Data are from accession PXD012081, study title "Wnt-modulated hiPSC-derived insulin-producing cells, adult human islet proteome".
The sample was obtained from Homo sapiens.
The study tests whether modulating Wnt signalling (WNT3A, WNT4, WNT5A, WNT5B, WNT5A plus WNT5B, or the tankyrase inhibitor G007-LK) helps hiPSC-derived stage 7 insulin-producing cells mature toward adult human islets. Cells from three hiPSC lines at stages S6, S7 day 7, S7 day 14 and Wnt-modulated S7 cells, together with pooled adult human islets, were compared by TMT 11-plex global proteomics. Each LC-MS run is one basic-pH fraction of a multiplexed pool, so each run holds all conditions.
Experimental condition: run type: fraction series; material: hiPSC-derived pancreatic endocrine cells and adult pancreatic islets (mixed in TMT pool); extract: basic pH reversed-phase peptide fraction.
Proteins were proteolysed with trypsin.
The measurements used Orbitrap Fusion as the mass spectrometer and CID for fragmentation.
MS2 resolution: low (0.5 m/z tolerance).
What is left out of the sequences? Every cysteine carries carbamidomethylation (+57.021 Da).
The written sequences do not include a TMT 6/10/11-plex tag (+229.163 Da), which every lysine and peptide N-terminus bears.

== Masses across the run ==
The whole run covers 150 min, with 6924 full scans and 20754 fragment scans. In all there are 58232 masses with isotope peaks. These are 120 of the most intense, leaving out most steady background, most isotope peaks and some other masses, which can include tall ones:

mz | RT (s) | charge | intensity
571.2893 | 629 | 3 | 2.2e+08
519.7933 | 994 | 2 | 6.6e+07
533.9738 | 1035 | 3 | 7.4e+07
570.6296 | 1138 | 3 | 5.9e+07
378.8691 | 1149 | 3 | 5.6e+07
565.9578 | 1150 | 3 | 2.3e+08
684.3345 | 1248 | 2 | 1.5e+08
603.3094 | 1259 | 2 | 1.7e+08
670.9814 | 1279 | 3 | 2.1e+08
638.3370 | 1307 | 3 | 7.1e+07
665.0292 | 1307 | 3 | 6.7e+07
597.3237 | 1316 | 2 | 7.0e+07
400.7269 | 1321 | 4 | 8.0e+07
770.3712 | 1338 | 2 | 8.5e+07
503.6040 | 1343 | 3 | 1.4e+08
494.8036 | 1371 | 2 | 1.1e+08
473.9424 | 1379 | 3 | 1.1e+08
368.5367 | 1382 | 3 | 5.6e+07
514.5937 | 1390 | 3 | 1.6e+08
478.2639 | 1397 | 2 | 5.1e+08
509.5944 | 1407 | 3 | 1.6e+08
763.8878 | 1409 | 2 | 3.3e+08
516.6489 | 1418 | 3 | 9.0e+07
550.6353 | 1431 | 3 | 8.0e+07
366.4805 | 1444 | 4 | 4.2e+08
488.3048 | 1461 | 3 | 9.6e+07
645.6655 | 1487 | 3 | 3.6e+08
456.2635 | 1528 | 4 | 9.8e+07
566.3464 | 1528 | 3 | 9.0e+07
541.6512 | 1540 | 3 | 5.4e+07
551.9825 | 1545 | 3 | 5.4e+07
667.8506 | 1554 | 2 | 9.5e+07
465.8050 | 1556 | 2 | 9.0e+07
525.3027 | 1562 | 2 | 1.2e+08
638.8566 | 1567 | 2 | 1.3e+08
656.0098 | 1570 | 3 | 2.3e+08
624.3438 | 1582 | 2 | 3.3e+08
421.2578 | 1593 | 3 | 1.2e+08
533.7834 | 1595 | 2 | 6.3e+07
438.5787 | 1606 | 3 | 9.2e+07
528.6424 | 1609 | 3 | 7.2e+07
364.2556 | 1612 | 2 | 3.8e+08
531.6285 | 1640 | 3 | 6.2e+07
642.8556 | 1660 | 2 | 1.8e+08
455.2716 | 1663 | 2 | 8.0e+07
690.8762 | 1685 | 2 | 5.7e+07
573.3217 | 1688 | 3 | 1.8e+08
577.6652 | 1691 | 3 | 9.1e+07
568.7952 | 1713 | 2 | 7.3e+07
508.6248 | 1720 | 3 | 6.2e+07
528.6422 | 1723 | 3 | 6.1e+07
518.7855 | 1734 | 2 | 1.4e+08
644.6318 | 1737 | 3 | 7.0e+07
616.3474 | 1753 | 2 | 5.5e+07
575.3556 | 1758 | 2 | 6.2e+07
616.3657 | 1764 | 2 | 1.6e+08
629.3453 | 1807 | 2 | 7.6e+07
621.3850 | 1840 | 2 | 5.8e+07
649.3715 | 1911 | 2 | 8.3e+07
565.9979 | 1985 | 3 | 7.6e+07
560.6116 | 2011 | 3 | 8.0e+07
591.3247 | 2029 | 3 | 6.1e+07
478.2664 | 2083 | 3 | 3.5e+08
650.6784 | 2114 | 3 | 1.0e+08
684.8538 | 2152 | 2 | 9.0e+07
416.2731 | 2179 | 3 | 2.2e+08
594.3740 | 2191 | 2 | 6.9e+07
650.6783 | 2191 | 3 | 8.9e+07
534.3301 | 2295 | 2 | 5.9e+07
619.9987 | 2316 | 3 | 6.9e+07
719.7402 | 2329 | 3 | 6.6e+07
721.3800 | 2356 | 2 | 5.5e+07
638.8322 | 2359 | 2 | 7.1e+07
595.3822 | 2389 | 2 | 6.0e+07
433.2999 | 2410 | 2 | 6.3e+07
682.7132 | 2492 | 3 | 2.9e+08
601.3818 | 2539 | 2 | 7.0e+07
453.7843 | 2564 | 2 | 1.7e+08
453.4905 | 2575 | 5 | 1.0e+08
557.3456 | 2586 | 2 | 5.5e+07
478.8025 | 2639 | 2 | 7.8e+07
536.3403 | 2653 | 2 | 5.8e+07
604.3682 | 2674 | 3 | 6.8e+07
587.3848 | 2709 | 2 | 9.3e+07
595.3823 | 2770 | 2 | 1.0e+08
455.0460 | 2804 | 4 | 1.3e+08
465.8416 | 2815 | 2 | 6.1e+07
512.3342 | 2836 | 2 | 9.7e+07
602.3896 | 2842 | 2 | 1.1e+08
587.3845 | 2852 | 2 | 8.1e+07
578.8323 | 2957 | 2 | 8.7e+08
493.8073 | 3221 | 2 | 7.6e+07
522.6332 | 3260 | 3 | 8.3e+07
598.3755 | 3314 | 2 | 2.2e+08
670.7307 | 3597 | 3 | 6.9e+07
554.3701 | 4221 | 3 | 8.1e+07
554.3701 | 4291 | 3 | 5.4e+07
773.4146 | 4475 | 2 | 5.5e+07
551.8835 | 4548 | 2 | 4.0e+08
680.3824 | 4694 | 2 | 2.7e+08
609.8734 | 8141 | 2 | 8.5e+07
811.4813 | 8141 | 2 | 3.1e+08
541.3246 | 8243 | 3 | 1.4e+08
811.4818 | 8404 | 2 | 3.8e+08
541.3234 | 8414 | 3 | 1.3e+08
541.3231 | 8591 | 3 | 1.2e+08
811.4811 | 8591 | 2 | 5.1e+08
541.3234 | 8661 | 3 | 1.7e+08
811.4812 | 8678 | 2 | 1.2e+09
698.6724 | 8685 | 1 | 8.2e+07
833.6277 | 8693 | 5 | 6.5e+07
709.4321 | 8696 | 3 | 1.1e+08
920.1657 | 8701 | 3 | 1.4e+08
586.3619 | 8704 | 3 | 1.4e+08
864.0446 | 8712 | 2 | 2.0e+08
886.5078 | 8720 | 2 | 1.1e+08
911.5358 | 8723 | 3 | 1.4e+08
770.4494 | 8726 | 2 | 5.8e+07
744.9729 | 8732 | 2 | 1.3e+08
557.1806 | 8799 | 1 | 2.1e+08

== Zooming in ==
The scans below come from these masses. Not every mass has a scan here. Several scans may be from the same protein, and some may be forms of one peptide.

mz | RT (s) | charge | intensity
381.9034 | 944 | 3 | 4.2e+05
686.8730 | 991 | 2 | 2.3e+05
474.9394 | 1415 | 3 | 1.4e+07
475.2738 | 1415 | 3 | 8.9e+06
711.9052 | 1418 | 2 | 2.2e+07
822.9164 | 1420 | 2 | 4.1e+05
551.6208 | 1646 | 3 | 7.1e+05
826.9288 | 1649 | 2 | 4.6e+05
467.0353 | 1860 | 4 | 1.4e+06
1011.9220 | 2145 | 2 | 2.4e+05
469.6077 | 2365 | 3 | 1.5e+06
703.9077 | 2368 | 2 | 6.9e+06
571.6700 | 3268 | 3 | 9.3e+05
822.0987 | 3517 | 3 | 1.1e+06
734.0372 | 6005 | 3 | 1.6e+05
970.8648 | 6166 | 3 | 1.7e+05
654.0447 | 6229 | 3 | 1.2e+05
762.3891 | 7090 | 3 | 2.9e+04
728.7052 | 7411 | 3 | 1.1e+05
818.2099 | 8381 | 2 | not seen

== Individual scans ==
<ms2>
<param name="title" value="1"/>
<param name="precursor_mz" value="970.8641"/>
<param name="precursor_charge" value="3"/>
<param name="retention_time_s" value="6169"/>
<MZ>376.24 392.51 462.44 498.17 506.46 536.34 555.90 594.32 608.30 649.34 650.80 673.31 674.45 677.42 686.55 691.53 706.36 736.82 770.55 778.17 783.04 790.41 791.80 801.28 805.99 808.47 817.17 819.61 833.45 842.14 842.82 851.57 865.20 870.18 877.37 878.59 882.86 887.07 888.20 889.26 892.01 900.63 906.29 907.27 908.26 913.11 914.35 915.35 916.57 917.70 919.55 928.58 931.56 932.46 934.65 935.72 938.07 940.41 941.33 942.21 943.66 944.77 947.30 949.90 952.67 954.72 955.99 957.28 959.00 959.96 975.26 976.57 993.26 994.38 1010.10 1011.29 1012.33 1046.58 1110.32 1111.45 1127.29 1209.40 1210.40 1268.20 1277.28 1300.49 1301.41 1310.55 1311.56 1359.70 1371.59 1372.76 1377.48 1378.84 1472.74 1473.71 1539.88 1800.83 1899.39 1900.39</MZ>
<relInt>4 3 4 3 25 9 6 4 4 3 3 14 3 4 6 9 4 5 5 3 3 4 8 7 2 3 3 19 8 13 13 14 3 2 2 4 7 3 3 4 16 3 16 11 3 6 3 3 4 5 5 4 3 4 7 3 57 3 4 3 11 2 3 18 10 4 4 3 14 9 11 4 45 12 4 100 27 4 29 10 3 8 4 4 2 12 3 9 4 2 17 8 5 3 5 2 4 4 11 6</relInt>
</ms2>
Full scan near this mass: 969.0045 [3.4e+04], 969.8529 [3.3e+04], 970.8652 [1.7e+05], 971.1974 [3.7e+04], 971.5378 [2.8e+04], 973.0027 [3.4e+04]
Peak labels: 506.46 is y6++; 536.34 is y2+; 649.34 is b5+; 650.80 is b12++; 673.31 is y3+; 674.45 is y3+ 13C; 706.36 is b6+; 736.82 is b14++; 791.80 is b15-H2O++; 805.99 is y12++; 842.14 is b16-H2O++; 851.57 is b16++; 888.20 is b8-H2O+; 892.01 is b17-H2O++; 906.29 is b8+; 907.27 is b8+ 13C; 975.26 is b9-H2O+; 993.26 is b9+; 994.38 is b9+ 13C; 1011.29 is y6+; 1012.33 is y6+ 13C; 1110.32 is y7+; 1111.45 is y7+ 13C; 1209.40 is y8+; 1268.20 is b23++; 1300.49 is b12+; 1301.41 is b12+ 13C; 1310.55 is y9+; 1311.56 is y9+ 13C; 1371.59 is b13+; 1372.76 is b13+ 13C; 1472.74 is b14+; 1473.71 is b14+ 13C; 1800.83 is b17+
Potential peptides:
#1 SSSGTGLSSPPLATQTVVPLQHCK, probability 99%

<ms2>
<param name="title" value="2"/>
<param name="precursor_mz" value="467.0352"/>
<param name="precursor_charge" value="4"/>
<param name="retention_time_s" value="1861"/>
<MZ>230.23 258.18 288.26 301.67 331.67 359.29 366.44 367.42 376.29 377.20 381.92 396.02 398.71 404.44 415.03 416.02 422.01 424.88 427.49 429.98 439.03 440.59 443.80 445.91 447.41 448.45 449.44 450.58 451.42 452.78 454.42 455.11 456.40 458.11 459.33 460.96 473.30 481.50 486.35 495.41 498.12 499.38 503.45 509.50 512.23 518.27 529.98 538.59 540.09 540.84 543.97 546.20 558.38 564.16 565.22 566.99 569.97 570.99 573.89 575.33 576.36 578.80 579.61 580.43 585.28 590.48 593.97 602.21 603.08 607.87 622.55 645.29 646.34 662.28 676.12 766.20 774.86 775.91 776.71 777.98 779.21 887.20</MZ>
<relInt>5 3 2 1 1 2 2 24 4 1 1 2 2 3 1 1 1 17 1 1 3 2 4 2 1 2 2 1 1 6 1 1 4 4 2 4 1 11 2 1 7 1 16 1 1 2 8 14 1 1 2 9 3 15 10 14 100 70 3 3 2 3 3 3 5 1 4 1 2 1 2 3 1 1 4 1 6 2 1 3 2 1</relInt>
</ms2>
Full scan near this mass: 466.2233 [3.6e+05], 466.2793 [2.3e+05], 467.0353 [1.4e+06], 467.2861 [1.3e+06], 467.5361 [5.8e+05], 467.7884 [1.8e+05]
Peak labels: 258.18 is b2++; 367.42 is y2++; 376.29 is y1+; 377.20 is y1+ 13C; 424.88 is y3++; 452.78 is b5++; 481.50 is y4++; 503.45 is y8+++; 538.59 is y5++; 566.99 is b7++; 676.12 is y7++
Potential peptides:
#1 ERFQNLDKK, probability 99%

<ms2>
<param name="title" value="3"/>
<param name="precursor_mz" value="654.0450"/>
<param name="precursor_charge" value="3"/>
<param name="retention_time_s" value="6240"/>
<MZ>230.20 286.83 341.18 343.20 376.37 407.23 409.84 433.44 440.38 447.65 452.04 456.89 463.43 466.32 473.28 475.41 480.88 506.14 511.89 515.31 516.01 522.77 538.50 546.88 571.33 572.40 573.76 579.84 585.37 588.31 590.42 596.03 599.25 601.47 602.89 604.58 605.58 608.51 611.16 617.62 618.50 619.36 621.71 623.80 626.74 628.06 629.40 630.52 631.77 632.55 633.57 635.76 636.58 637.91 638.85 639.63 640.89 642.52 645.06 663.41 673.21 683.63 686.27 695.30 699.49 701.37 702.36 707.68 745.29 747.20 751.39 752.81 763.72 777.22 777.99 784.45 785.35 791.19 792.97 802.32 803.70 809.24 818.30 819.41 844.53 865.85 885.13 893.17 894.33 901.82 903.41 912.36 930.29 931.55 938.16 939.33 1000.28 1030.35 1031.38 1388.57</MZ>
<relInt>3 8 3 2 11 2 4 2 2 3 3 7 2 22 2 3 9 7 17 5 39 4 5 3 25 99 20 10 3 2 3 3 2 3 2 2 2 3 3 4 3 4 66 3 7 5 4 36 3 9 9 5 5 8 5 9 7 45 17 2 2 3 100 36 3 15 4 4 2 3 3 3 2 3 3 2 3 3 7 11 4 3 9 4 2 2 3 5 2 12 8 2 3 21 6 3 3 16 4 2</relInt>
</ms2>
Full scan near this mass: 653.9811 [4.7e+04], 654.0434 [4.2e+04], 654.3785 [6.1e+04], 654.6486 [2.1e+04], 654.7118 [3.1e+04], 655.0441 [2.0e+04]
Peak labels: 376.37 is y1+; 466.32 is b7++; 475.41 is y2+; 515.31 is y7++; 516.01 is b8++; 572.40 is y3+; 579.84 is b9++; 621.71 is b10-H2O++; 630.52 is b10++; 642.52 is y10++; 686.27 is b11-H2O++; 695.30 is b11++; 701.37 is y4+; 702.36 is y4+ 13C; 747.20 is b5+; 802.32 is y5+; 818.30 is b6+; 819.41 is b6+ 13C; 931.55 is b7+; 1030.35 is b8+; 1031.38 is b8+ 13C; 1388.57 is b11+
Potential peptides:
#1 AM(+15.99)LDAALVQTEPVK, probability 99%

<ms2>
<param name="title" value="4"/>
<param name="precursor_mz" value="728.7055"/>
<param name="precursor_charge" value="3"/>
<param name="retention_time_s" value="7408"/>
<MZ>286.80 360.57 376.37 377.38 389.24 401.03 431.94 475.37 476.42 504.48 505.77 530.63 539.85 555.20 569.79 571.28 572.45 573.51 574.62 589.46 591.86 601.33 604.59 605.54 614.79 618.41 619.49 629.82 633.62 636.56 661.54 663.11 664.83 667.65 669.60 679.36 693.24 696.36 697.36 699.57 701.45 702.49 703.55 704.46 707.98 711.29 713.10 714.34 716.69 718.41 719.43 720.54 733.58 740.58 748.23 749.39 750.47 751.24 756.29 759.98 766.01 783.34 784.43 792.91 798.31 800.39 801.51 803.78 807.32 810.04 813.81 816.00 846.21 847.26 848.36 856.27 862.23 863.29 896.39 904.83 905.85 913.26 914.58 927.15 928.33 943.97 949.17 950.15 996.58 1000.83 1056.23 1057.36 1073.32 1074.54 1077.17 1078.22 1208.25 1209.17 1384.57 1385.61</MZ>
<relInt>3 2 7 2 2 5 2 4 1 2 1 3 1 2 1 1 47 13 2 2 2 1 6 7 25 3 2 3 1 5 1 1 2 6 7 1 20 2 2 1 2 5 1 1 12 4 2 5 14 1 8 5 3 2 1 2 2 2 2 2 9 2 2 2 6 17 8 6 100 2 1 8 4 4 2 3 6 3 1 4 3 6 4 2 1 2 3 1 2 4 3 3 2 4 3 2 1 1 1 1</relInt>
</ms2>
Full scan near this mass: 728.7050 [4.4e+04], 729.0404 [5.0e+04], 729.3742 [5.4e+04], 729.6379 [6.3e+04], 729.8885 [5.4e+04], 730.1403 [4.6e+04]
Peak labels: 376.37 is y1+; 377.38 is y1+ 13C; 572.45 is y3+; 573.51 is y3+ 13C; 589.46 is b3+; 618.41 is y8++; 701.45 is y4-H2O+; 702.49 is y4-NH3+; 703.55 is y4-NH3+ 13C; 719.43 is y4+; 733.58 is b10++; 807.32 is b11++
Potential peptides:
#1 MNNCLSQMEQFPVK, probability 99%

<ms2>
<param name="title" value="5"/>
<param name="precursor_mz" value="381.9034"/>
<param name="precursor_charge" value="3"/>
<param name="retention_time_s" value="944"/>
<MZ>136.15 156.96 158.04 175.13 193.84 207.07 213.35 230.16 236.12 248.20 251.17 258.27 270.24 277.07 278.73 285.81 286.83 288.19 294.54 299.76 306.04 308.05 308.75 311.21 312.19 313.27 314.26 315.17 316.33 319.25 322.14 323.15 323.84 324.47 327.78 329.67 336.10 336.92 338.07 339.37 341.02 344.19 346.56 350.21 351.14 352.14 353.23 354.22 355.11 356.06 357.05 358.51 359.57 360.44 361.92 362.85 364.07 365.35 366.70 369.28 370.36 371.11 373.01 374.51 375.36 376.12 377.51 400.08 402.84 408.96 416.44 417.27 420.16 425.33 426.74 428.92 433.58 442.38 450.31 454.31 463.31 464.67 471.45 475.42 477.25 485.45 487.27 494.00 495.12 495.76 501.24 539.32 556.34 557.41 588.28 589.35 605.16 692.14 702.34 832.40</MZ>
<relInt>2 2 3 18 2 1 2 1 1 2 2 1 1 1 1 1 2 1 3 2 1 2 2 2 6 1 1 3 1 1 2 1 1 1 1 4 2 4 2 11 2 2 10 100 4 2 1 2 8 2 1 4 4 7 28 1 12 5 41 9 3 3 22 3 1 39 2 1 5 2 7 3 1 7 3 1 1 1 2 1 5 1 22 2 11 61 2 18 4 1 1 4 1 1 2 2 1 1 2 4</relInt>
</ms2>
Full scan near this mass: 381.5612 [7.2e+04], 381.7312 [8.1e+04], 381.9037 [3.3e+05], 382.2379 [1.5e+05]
Peak labels: 136.15 is immonium Y; 175.13 is y1+; 312.19 is y2+; 360.44 is b4++; 376.12 is prec-H2O+++; 425.33 is y3+; 471.45 is a2+; 485.45 is b6++; 539.32 is b3-NH3+; 588.28 is y4+; 832.40 is b5+
Potential peptides:
#1 RLGYIHR, probability 99%

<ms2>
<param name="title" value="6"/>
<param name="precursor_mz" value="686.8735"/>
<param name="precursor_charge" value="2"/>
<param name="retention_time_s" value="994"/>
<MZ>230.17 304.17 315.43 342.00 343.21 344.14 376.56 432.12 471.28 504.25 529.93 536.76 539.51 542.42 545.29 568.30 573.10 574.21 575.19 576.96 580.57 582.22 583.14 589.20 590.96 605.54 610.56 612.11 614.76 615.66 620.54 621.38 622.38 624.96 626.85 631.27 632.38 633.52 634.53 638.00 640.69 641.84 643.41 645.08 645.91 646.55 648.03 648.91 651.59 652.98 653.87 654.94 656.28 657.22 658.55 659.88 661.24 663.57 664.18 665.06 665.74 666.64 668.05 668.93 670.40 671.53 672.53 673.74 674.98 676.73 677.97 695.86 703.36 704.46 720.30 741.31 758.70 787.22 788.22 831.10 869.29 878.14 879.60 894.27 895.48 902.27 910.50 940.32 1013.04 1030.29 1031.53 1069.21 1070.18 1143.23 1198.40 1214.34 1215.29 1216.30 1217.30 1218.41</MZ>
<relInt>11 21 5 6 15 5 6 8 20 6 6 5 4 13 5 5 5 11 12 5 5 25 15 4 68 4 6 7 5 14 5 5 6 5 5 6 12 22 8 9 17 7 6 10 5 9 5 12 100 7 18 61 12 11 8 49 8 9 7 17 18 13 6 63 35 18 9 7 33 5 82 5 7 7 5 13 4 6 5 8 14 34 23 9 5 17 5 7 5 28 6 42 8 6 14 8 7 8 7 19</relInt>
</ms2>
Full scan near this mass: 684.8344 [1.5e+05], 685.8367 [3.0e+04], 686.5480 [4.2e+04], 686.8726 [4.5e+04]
Peak labels: 304.17 is y2+; 343.21 is b1+; 471.28 is b2+; 504.25 is y4+; 542.42 is b3+; 632.38 is y5+; 670.40 is b4+; 671.53 is b4+ 13C; 677.97 is prec-H2O++; 703.36 is y6+; 741.31 is b5+; 902.27 is y8+
Potential peptides:
#1 LQAQAQAEER, probability 99%

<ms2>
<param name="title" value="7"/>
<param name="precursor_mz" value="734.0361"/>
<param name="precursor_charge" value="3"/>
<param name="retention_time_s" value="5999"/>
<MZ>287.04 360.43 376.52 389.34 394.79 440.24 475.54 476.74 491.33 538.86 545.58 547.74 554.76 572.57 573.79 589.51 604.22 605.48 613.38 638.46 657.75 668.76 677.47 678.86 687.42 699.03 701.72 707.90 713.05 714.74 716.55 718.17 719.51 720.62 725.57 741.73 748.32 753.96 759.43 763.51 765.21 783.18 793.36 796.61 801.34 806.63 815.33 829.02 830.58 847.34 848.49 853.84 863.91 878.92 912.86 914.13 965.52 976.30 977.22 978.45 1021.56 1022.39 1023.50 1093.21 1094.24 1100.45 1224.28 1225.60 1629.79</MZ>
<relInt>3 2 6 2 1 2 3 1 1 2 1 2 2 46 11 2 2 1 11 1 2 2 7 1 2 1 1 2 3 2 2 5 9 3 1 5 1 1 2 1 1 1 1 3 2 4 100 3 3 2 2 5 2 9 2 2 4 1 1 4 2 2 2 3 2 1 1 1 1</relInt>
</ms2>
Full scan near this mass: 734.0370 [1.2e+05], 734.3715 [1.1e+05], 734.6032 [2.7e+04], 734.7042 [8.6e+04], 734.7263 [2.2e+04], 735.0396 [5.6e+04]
Against scan 4, this peptide measures about 15.99 Da heavier. Shared peaks include scan 4's y1+, y3+ and y4+. Moved by the same mass, divided by the ion's charge: scan 4's b10++ to 741.73, b11++ to 815.33.
Peak labels: 287.04 is y3++; 360.43 is y4++; 376.52 is y1+; 475.54 is y2+; 572.57 is y3+; 677.47 is b9++; 719.51 is y4+; 720.62 is y4+ 13C; 741.73 is b10++; 815.33 is b11++; 830.58 is y5-NH3+; 965.52 is b6+
Potential peptides:
#1 M(+15.99)NNCLSQMEQFPVK, probability 95%

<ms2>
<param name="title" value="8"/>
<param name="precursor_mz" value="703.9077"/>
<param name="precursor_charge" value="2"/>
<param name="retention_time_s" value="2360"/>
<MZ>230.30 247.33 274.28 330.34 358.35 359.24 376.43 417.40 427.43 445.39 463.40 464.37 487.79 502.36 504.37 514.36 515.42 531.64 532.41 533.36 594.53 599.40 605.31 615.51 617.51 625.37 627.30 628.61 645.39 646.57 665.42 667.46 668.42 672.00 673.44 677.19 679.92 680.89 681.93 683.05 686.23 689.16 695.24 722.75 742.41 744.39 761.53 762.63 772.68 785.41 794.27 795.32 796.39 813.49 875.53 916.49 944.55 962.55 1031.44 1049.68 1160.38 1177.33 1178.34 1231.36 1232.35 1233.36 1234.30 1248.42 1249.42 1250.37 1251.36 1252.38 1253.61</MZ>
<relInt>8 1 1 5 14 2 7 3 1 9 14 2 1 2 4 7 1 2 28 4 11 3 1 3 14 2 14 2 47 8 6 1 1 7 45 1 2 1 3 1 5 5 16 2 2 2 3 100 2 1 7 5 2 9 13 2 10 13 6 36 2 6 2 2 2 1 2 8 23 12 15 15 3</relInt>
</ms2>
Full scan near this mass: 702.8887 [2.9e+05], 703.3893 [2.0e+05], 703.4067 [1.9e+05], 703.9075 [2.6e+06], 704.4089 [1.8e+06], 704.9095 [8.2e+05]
Peak labels: 330.34 is a1+; 358.35 is b1+; 376.43 is y1+; 417.40 is a2+; 445.39 is b2+; 463.40 is y2+; 464.37 is y2+ 13C; 504.37 is a3+; 514.36 is b3-H2O+; 532.41 is b3+; 533.36 is b3+ 13C; 594.53 is y3+; 617.51 is a4+; 627.30 is b4-H2O+; 628.61 is b4-NH3+; 645.39 is b4+; 646.57 is b4+ 13C; 665.42 is y4+; 695.24 is prec-H2O++; 742.41 is b5+; 744.39 is y5-H2O+; 762.63 is y5+; 813.49 is b6+; 875.53 is y6+; 944.55 is b7+; 962.55 is y7+; 1049.68 is y8+
Potential peptides:
#1 QSSLPAMSK, probability 99%

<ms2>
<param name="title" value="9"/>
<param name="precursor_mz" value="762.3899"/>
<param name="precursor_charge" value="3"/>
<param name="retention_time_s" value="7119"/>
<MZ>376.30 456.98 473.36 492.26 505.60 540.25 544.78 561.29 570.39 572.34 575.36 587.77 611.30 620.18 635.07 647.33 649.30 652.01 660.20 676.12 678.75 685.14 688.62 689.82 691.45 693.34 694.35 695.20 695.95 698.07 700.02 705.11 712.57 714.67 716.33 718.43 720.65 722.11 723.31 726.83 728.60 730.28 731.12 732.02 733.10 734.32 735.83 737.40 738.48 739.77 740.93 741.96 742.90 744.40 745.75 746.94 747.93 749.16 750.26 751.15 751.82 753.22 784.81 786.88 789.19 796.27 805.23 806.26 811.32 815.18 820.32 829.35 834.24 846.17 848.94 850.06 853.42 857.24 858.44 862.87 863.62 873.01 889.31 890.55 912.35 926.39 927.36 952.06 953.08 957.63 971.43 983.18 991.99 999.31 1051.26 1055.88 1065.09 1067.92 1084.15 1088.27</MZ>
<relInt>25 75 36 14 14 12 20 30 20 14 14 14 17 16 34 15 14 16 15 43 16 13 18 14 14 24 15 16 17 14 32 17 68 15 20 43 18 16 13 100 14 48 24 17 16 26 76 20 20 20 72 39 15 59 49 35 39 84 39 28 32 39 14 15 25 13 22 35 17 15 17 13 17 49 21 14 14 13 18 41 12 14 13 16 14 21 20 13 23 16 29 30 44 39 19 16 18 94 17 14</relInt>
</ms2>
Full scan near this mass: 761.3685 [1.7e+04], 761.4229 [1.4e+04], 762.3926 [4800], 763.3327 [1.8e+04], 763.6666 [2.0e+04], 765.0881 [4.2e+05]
Peak labels: 492.26 is y8++; 540.25 is b3+; 561.29 is y4+; 635.07 is y11++; 652.01 is b9++; 676.12 is y5+; 749.16 is b11++; 789.19 is y6+; 846.17 is y7+; 862.87 is b13++; 889.31 is b5+; 971.43 is y16++; 991.99 is b15++; 1055.88 is b16++
Potential peptides:
#1 NPVWYQALTHGLN(+0.98)EEQR, probability 98%

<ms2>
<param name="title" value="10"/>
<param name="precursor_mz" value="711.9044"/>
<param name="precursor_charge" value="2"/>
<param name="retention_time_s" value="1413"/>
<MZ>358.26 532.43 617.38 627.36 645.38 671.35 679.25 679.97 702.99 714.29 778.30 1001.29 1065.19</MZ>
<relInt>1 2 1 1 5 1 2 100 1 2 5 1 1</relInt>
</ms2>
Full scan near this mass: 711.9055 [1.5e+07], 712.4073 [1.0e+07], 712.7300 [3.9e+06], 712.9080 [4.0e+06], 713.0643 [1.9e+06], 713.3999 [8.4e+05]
Peak labels: 627.36 is b4-H2O+; 645.38 is b4+; 778.30 is y5+
Potential peptides:
#1 QSSLPAM(+15.99)SK, probability 90%

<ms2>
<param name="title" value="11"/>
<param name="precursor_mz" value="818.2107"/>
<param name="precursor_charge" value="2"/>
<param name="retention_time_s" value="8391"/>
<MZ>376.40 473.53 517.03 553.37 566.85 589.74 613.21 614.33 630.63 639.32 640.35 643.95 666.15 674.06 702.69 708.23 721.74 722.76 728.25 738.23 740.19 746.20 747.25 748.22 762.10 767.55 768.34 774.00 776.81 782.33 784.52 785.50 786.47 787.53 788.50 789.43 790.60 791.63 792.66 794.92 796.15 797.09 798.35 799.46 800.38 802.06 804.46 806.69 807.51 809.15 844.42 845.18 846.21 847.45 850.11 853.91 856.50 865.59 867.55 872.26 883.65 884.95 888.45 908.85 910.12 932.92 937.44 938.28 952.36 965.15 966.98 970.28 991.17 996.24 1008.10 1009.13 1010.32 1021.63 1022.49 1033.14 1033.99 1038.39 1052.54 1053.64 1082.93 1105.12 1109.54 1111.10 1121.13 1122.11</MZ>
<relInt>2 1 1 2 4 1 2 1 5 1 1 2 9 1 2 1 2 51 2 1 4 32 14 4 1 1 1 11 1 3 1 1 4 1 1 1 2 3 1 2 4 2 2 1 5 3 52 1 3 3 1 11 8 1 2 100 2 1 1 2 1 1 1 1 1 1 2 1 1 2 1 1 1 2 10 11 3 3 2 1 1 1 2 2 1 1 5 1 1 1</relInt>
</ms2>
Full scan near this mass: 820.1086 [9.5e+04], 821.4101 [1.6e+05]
Peak labels: no ion series assigned
Potential peptides: no peptide assigned

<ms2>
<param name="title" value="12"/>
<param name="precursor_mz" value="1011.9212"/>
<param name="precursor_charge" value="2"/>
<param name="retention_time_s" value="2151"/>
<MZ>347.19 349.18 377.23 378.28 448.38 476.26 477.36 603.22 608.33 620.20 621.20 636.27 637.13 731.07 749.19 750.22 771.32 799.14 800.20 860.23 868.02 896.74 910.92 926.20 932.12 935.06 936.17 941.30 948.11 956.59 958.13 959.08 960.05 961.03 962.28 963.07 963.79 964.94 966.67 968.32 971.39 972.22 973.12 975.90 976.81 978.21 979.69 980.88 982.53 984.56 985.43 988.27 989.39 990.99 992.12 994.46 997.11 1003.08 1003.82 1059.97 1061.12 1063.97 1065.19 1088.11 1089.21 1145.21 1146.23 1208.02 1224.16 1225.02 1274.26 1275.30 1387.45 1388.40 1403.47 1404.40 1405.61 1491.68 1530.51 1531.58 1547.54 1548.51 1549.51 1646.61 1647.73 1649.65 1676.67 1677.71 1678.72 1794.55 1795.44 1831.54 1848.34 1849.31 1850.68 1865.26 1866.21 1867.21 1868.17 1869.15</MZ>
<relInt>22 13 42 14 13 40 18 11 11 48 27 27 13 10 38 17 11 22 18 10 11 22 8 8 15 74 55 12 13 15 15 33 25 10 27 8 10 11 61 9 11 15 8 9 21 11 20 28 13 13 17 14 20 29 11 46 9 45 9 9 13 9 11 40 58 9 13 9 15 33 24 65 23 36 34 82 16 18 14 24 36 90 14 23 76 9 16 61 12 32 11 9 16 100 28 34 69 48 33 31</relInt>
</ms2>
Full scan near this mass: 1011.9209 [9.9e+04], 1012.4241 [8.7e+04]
Peak labels: 347.19 is y3+; 349.18 is a1+; 377.23 is b1+; 378.28 is b1+ 13C; 448.38 is a2+; 476.26 is b2+ or y4+; 603.22 is y6-NH3+; 608.33 is a3+; 620.20 is y6+; 636.27 is b3+; 637.13 is b3+ 13C; 749.19 is y7+; 750.22 is y7+ 13C; 771.32 is a4+; 799.14 is b4+; 860.23 is y8-H2O+; 935.06 is y9+; 936.17 is y9+ 13C; 941.30 is b5-H2O+; 1003.08 is prec-H2O++; 1224.16 is y11+; 1274.26 is b8+; 1387.45 is y12+; 1403.47 is b9+; 1547.54 is y13+ or b11+; 1646.61 is y14+; 1676.67 is b12+
Potential peptides:
#1 FVCYCEGEESGEGDR, probability 99%

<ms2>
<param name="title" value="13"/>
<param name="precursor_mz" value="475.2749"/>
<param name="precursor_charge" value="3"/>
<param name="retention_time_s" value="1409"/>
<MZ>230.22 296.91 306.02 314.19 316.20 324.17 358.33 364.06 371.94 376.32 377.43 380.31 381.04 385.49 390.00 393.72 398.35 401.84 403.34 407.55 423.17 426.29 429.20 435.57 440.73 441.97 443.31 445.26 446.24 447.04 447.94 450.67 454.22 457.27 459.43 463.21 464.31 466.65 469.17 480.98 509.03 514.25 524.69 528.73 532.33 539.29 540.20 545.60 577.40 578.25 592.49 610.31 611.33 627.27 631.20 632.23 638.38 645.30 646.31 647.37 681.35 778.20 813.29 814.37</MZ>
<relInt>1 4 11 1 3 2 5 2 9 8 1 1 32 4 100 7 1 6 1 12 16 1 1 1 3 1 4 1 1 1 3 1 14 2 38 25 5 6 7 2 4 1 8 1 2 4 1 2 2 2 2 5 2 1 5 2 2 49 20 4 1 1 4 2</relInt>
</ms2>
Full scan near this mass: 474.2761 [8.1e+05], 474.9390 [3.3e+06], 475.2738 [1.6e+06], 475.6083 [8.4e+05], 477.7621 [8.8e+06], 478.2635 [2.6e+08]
Peak labels: 306.02 is y3++; 371.94 is b5++; 376.32 is y1+; 377.43 is y1+ 13C; 390.00 is y5++; 407.55 is b6++; 463.21 is y2+; 464.31 is y2+ 13C; 532.33 is b3+; 610.31 is y3+; 611.33 is y3+ 13C; 645.30 is b4+; 646.31 is b4+ 13C; 813.29 is b6+; 814.37 is b6+ 13C
Potential peptides:
#1 QSSLPAM(+15.99)SK with an M+1 precursor, probability 99%

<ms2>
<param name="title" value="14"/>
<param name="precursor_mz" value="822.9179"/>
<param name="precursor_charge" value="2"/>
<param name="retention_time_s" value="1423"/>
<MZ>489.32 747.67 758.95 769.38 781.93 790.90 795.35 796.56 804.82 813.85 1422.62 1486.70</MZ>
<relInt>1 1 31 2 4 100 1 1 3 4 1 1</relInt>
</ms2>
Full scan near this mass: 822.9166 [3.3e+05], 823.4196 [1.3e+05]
Peak labels: 489.32 is y2+; 813.85 is prec-H2O++
Potential peptides:
#1 ESGM(+15.99)TM(+15.99)EELK, probability 60%

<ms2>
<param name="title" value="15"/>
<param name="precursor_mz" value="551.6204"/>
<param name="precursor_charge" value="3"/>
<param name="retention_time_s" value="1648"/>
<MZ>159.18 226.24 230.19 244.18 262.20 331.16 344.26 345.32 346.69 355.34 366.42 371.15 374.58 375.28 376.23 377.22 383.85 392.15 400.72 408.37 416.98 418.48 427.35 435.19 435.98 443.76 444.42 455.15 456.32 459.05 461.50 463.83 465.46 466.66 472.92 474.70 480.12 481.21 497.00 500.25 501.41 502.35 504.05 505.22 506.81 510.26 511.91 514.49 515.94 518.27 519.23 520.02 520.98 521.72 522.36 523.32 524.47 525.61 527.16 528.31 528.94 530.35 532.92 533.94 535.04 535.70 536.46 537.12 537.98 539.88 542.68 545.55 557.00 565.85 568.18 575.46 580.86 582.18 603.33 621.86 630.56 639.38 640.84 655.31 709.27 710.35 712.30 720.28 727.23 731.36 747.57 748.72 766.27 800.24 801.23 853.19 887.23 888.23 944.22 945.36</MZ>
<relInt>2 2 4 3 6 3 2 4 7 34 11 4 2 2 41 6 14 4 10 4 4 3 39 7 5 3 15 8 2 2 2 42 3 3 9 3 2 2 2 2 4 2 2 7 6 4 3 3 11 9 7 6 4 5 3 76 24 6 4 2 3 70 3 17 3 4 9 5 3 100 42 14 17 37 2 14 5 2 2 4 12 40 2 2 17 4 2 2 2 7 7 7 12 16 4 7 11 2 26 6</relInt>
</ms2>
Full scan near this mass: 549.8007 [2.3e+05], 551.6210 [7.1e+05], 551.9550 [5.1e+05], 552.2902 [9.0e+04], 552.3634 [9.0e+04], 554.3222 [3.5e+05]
Peak labels: 355.34 is y3++; 376.23 is y1+; 377.22 is y1+ 13C; 383.85 is y4++; 400.72 is b6++; 427.35 is y5++; 444.42 is b7++; 463.83 is b8-H2O++; 472.92 is b8++; 518.27 is b3+; 523.32 is y2+; 524.47 is y2+ 13C; 539.88 is y7++; 545.55 is prec-H2O+++; 565.85 is b9++; 639.38 is b10++; 709.27 is y3+; 710.35 is y3+ 13C; 766.27 is y4+; 800.24 is b6+; 801.23 is b6+ 13C; 887.23 is b7+; 888.23 is b7+ 13C; 944.22 is b8+; 945.36 is b8+ 13C
Potential peptides:
#1 NSSGPQSGWM(+15.99)K, probability 99%

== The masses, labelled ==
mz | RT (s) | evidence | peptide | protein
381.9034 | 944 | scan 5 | RLGYIHR | DHX9
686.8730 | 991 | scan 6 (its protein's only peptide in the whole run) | LQAQAQAEER | CRACD (rests on one peptide)
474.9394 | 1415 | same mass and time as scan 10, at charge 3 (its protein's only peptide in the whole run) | QSSLPAM(+15.99)SK | WLS (rests on one peptide)
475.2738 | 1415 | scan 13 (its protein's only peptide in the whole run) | QSSLPAM(+15.99)SK with an M+1 precursor | WLS (rests on one peptide)
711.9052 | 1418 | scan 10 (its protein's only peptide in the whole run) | QSSLPAM(+15.99)SK | WLS (rests on one peptide)
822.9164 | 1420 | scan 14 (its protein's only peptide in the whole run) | ESGM(+15.99)TM(+15.99)EELK (uncertain) | C4BPB, if the peptide is right (rests on one peptide)
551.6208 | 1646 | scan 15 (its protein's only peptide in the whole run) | NSSGPQSGWM(+15.99)K | SCAF11 (rests on one peptide)
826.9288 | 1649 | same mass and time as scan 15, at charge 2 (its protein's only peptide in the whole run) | NSSGPQSGWM(+15.99)K | SCAF11 (rests on one peptide)
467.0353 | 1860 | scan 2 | ERFQNLDKK | ARPC1B
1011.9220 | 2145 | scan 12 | FVCYCEGEESGEGDR | PAXX
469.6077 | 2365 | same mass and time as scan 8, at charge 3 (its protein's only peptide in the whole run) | QSSLPAMSK | WLS (rests on one peptide)
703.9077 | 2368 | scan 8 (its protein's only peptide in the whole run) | QSSLPAMSK | WLS (rests on one peptide)
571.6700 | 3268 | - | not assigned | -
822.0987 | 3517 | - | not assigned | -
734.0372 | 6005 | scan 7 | M(+15.99)NNCLSQMEQFPVK | TRIP12
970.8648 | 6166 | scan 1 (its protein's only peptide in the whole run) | SSSGTGLSSPPLATQTVVPLQHCK | TMEM39B (rests on one peptide)
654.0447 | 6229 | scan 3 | AM(+15.99)LDAALVQTEPVK | PLEKHA5
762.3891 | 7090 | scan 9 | NPVWYQALTHGLN(+0.98)EEQR | IPO7
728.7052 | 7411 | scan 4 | MNNCLSQMEQFPVK | TRIP12
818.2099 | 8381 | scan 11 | not assigned | -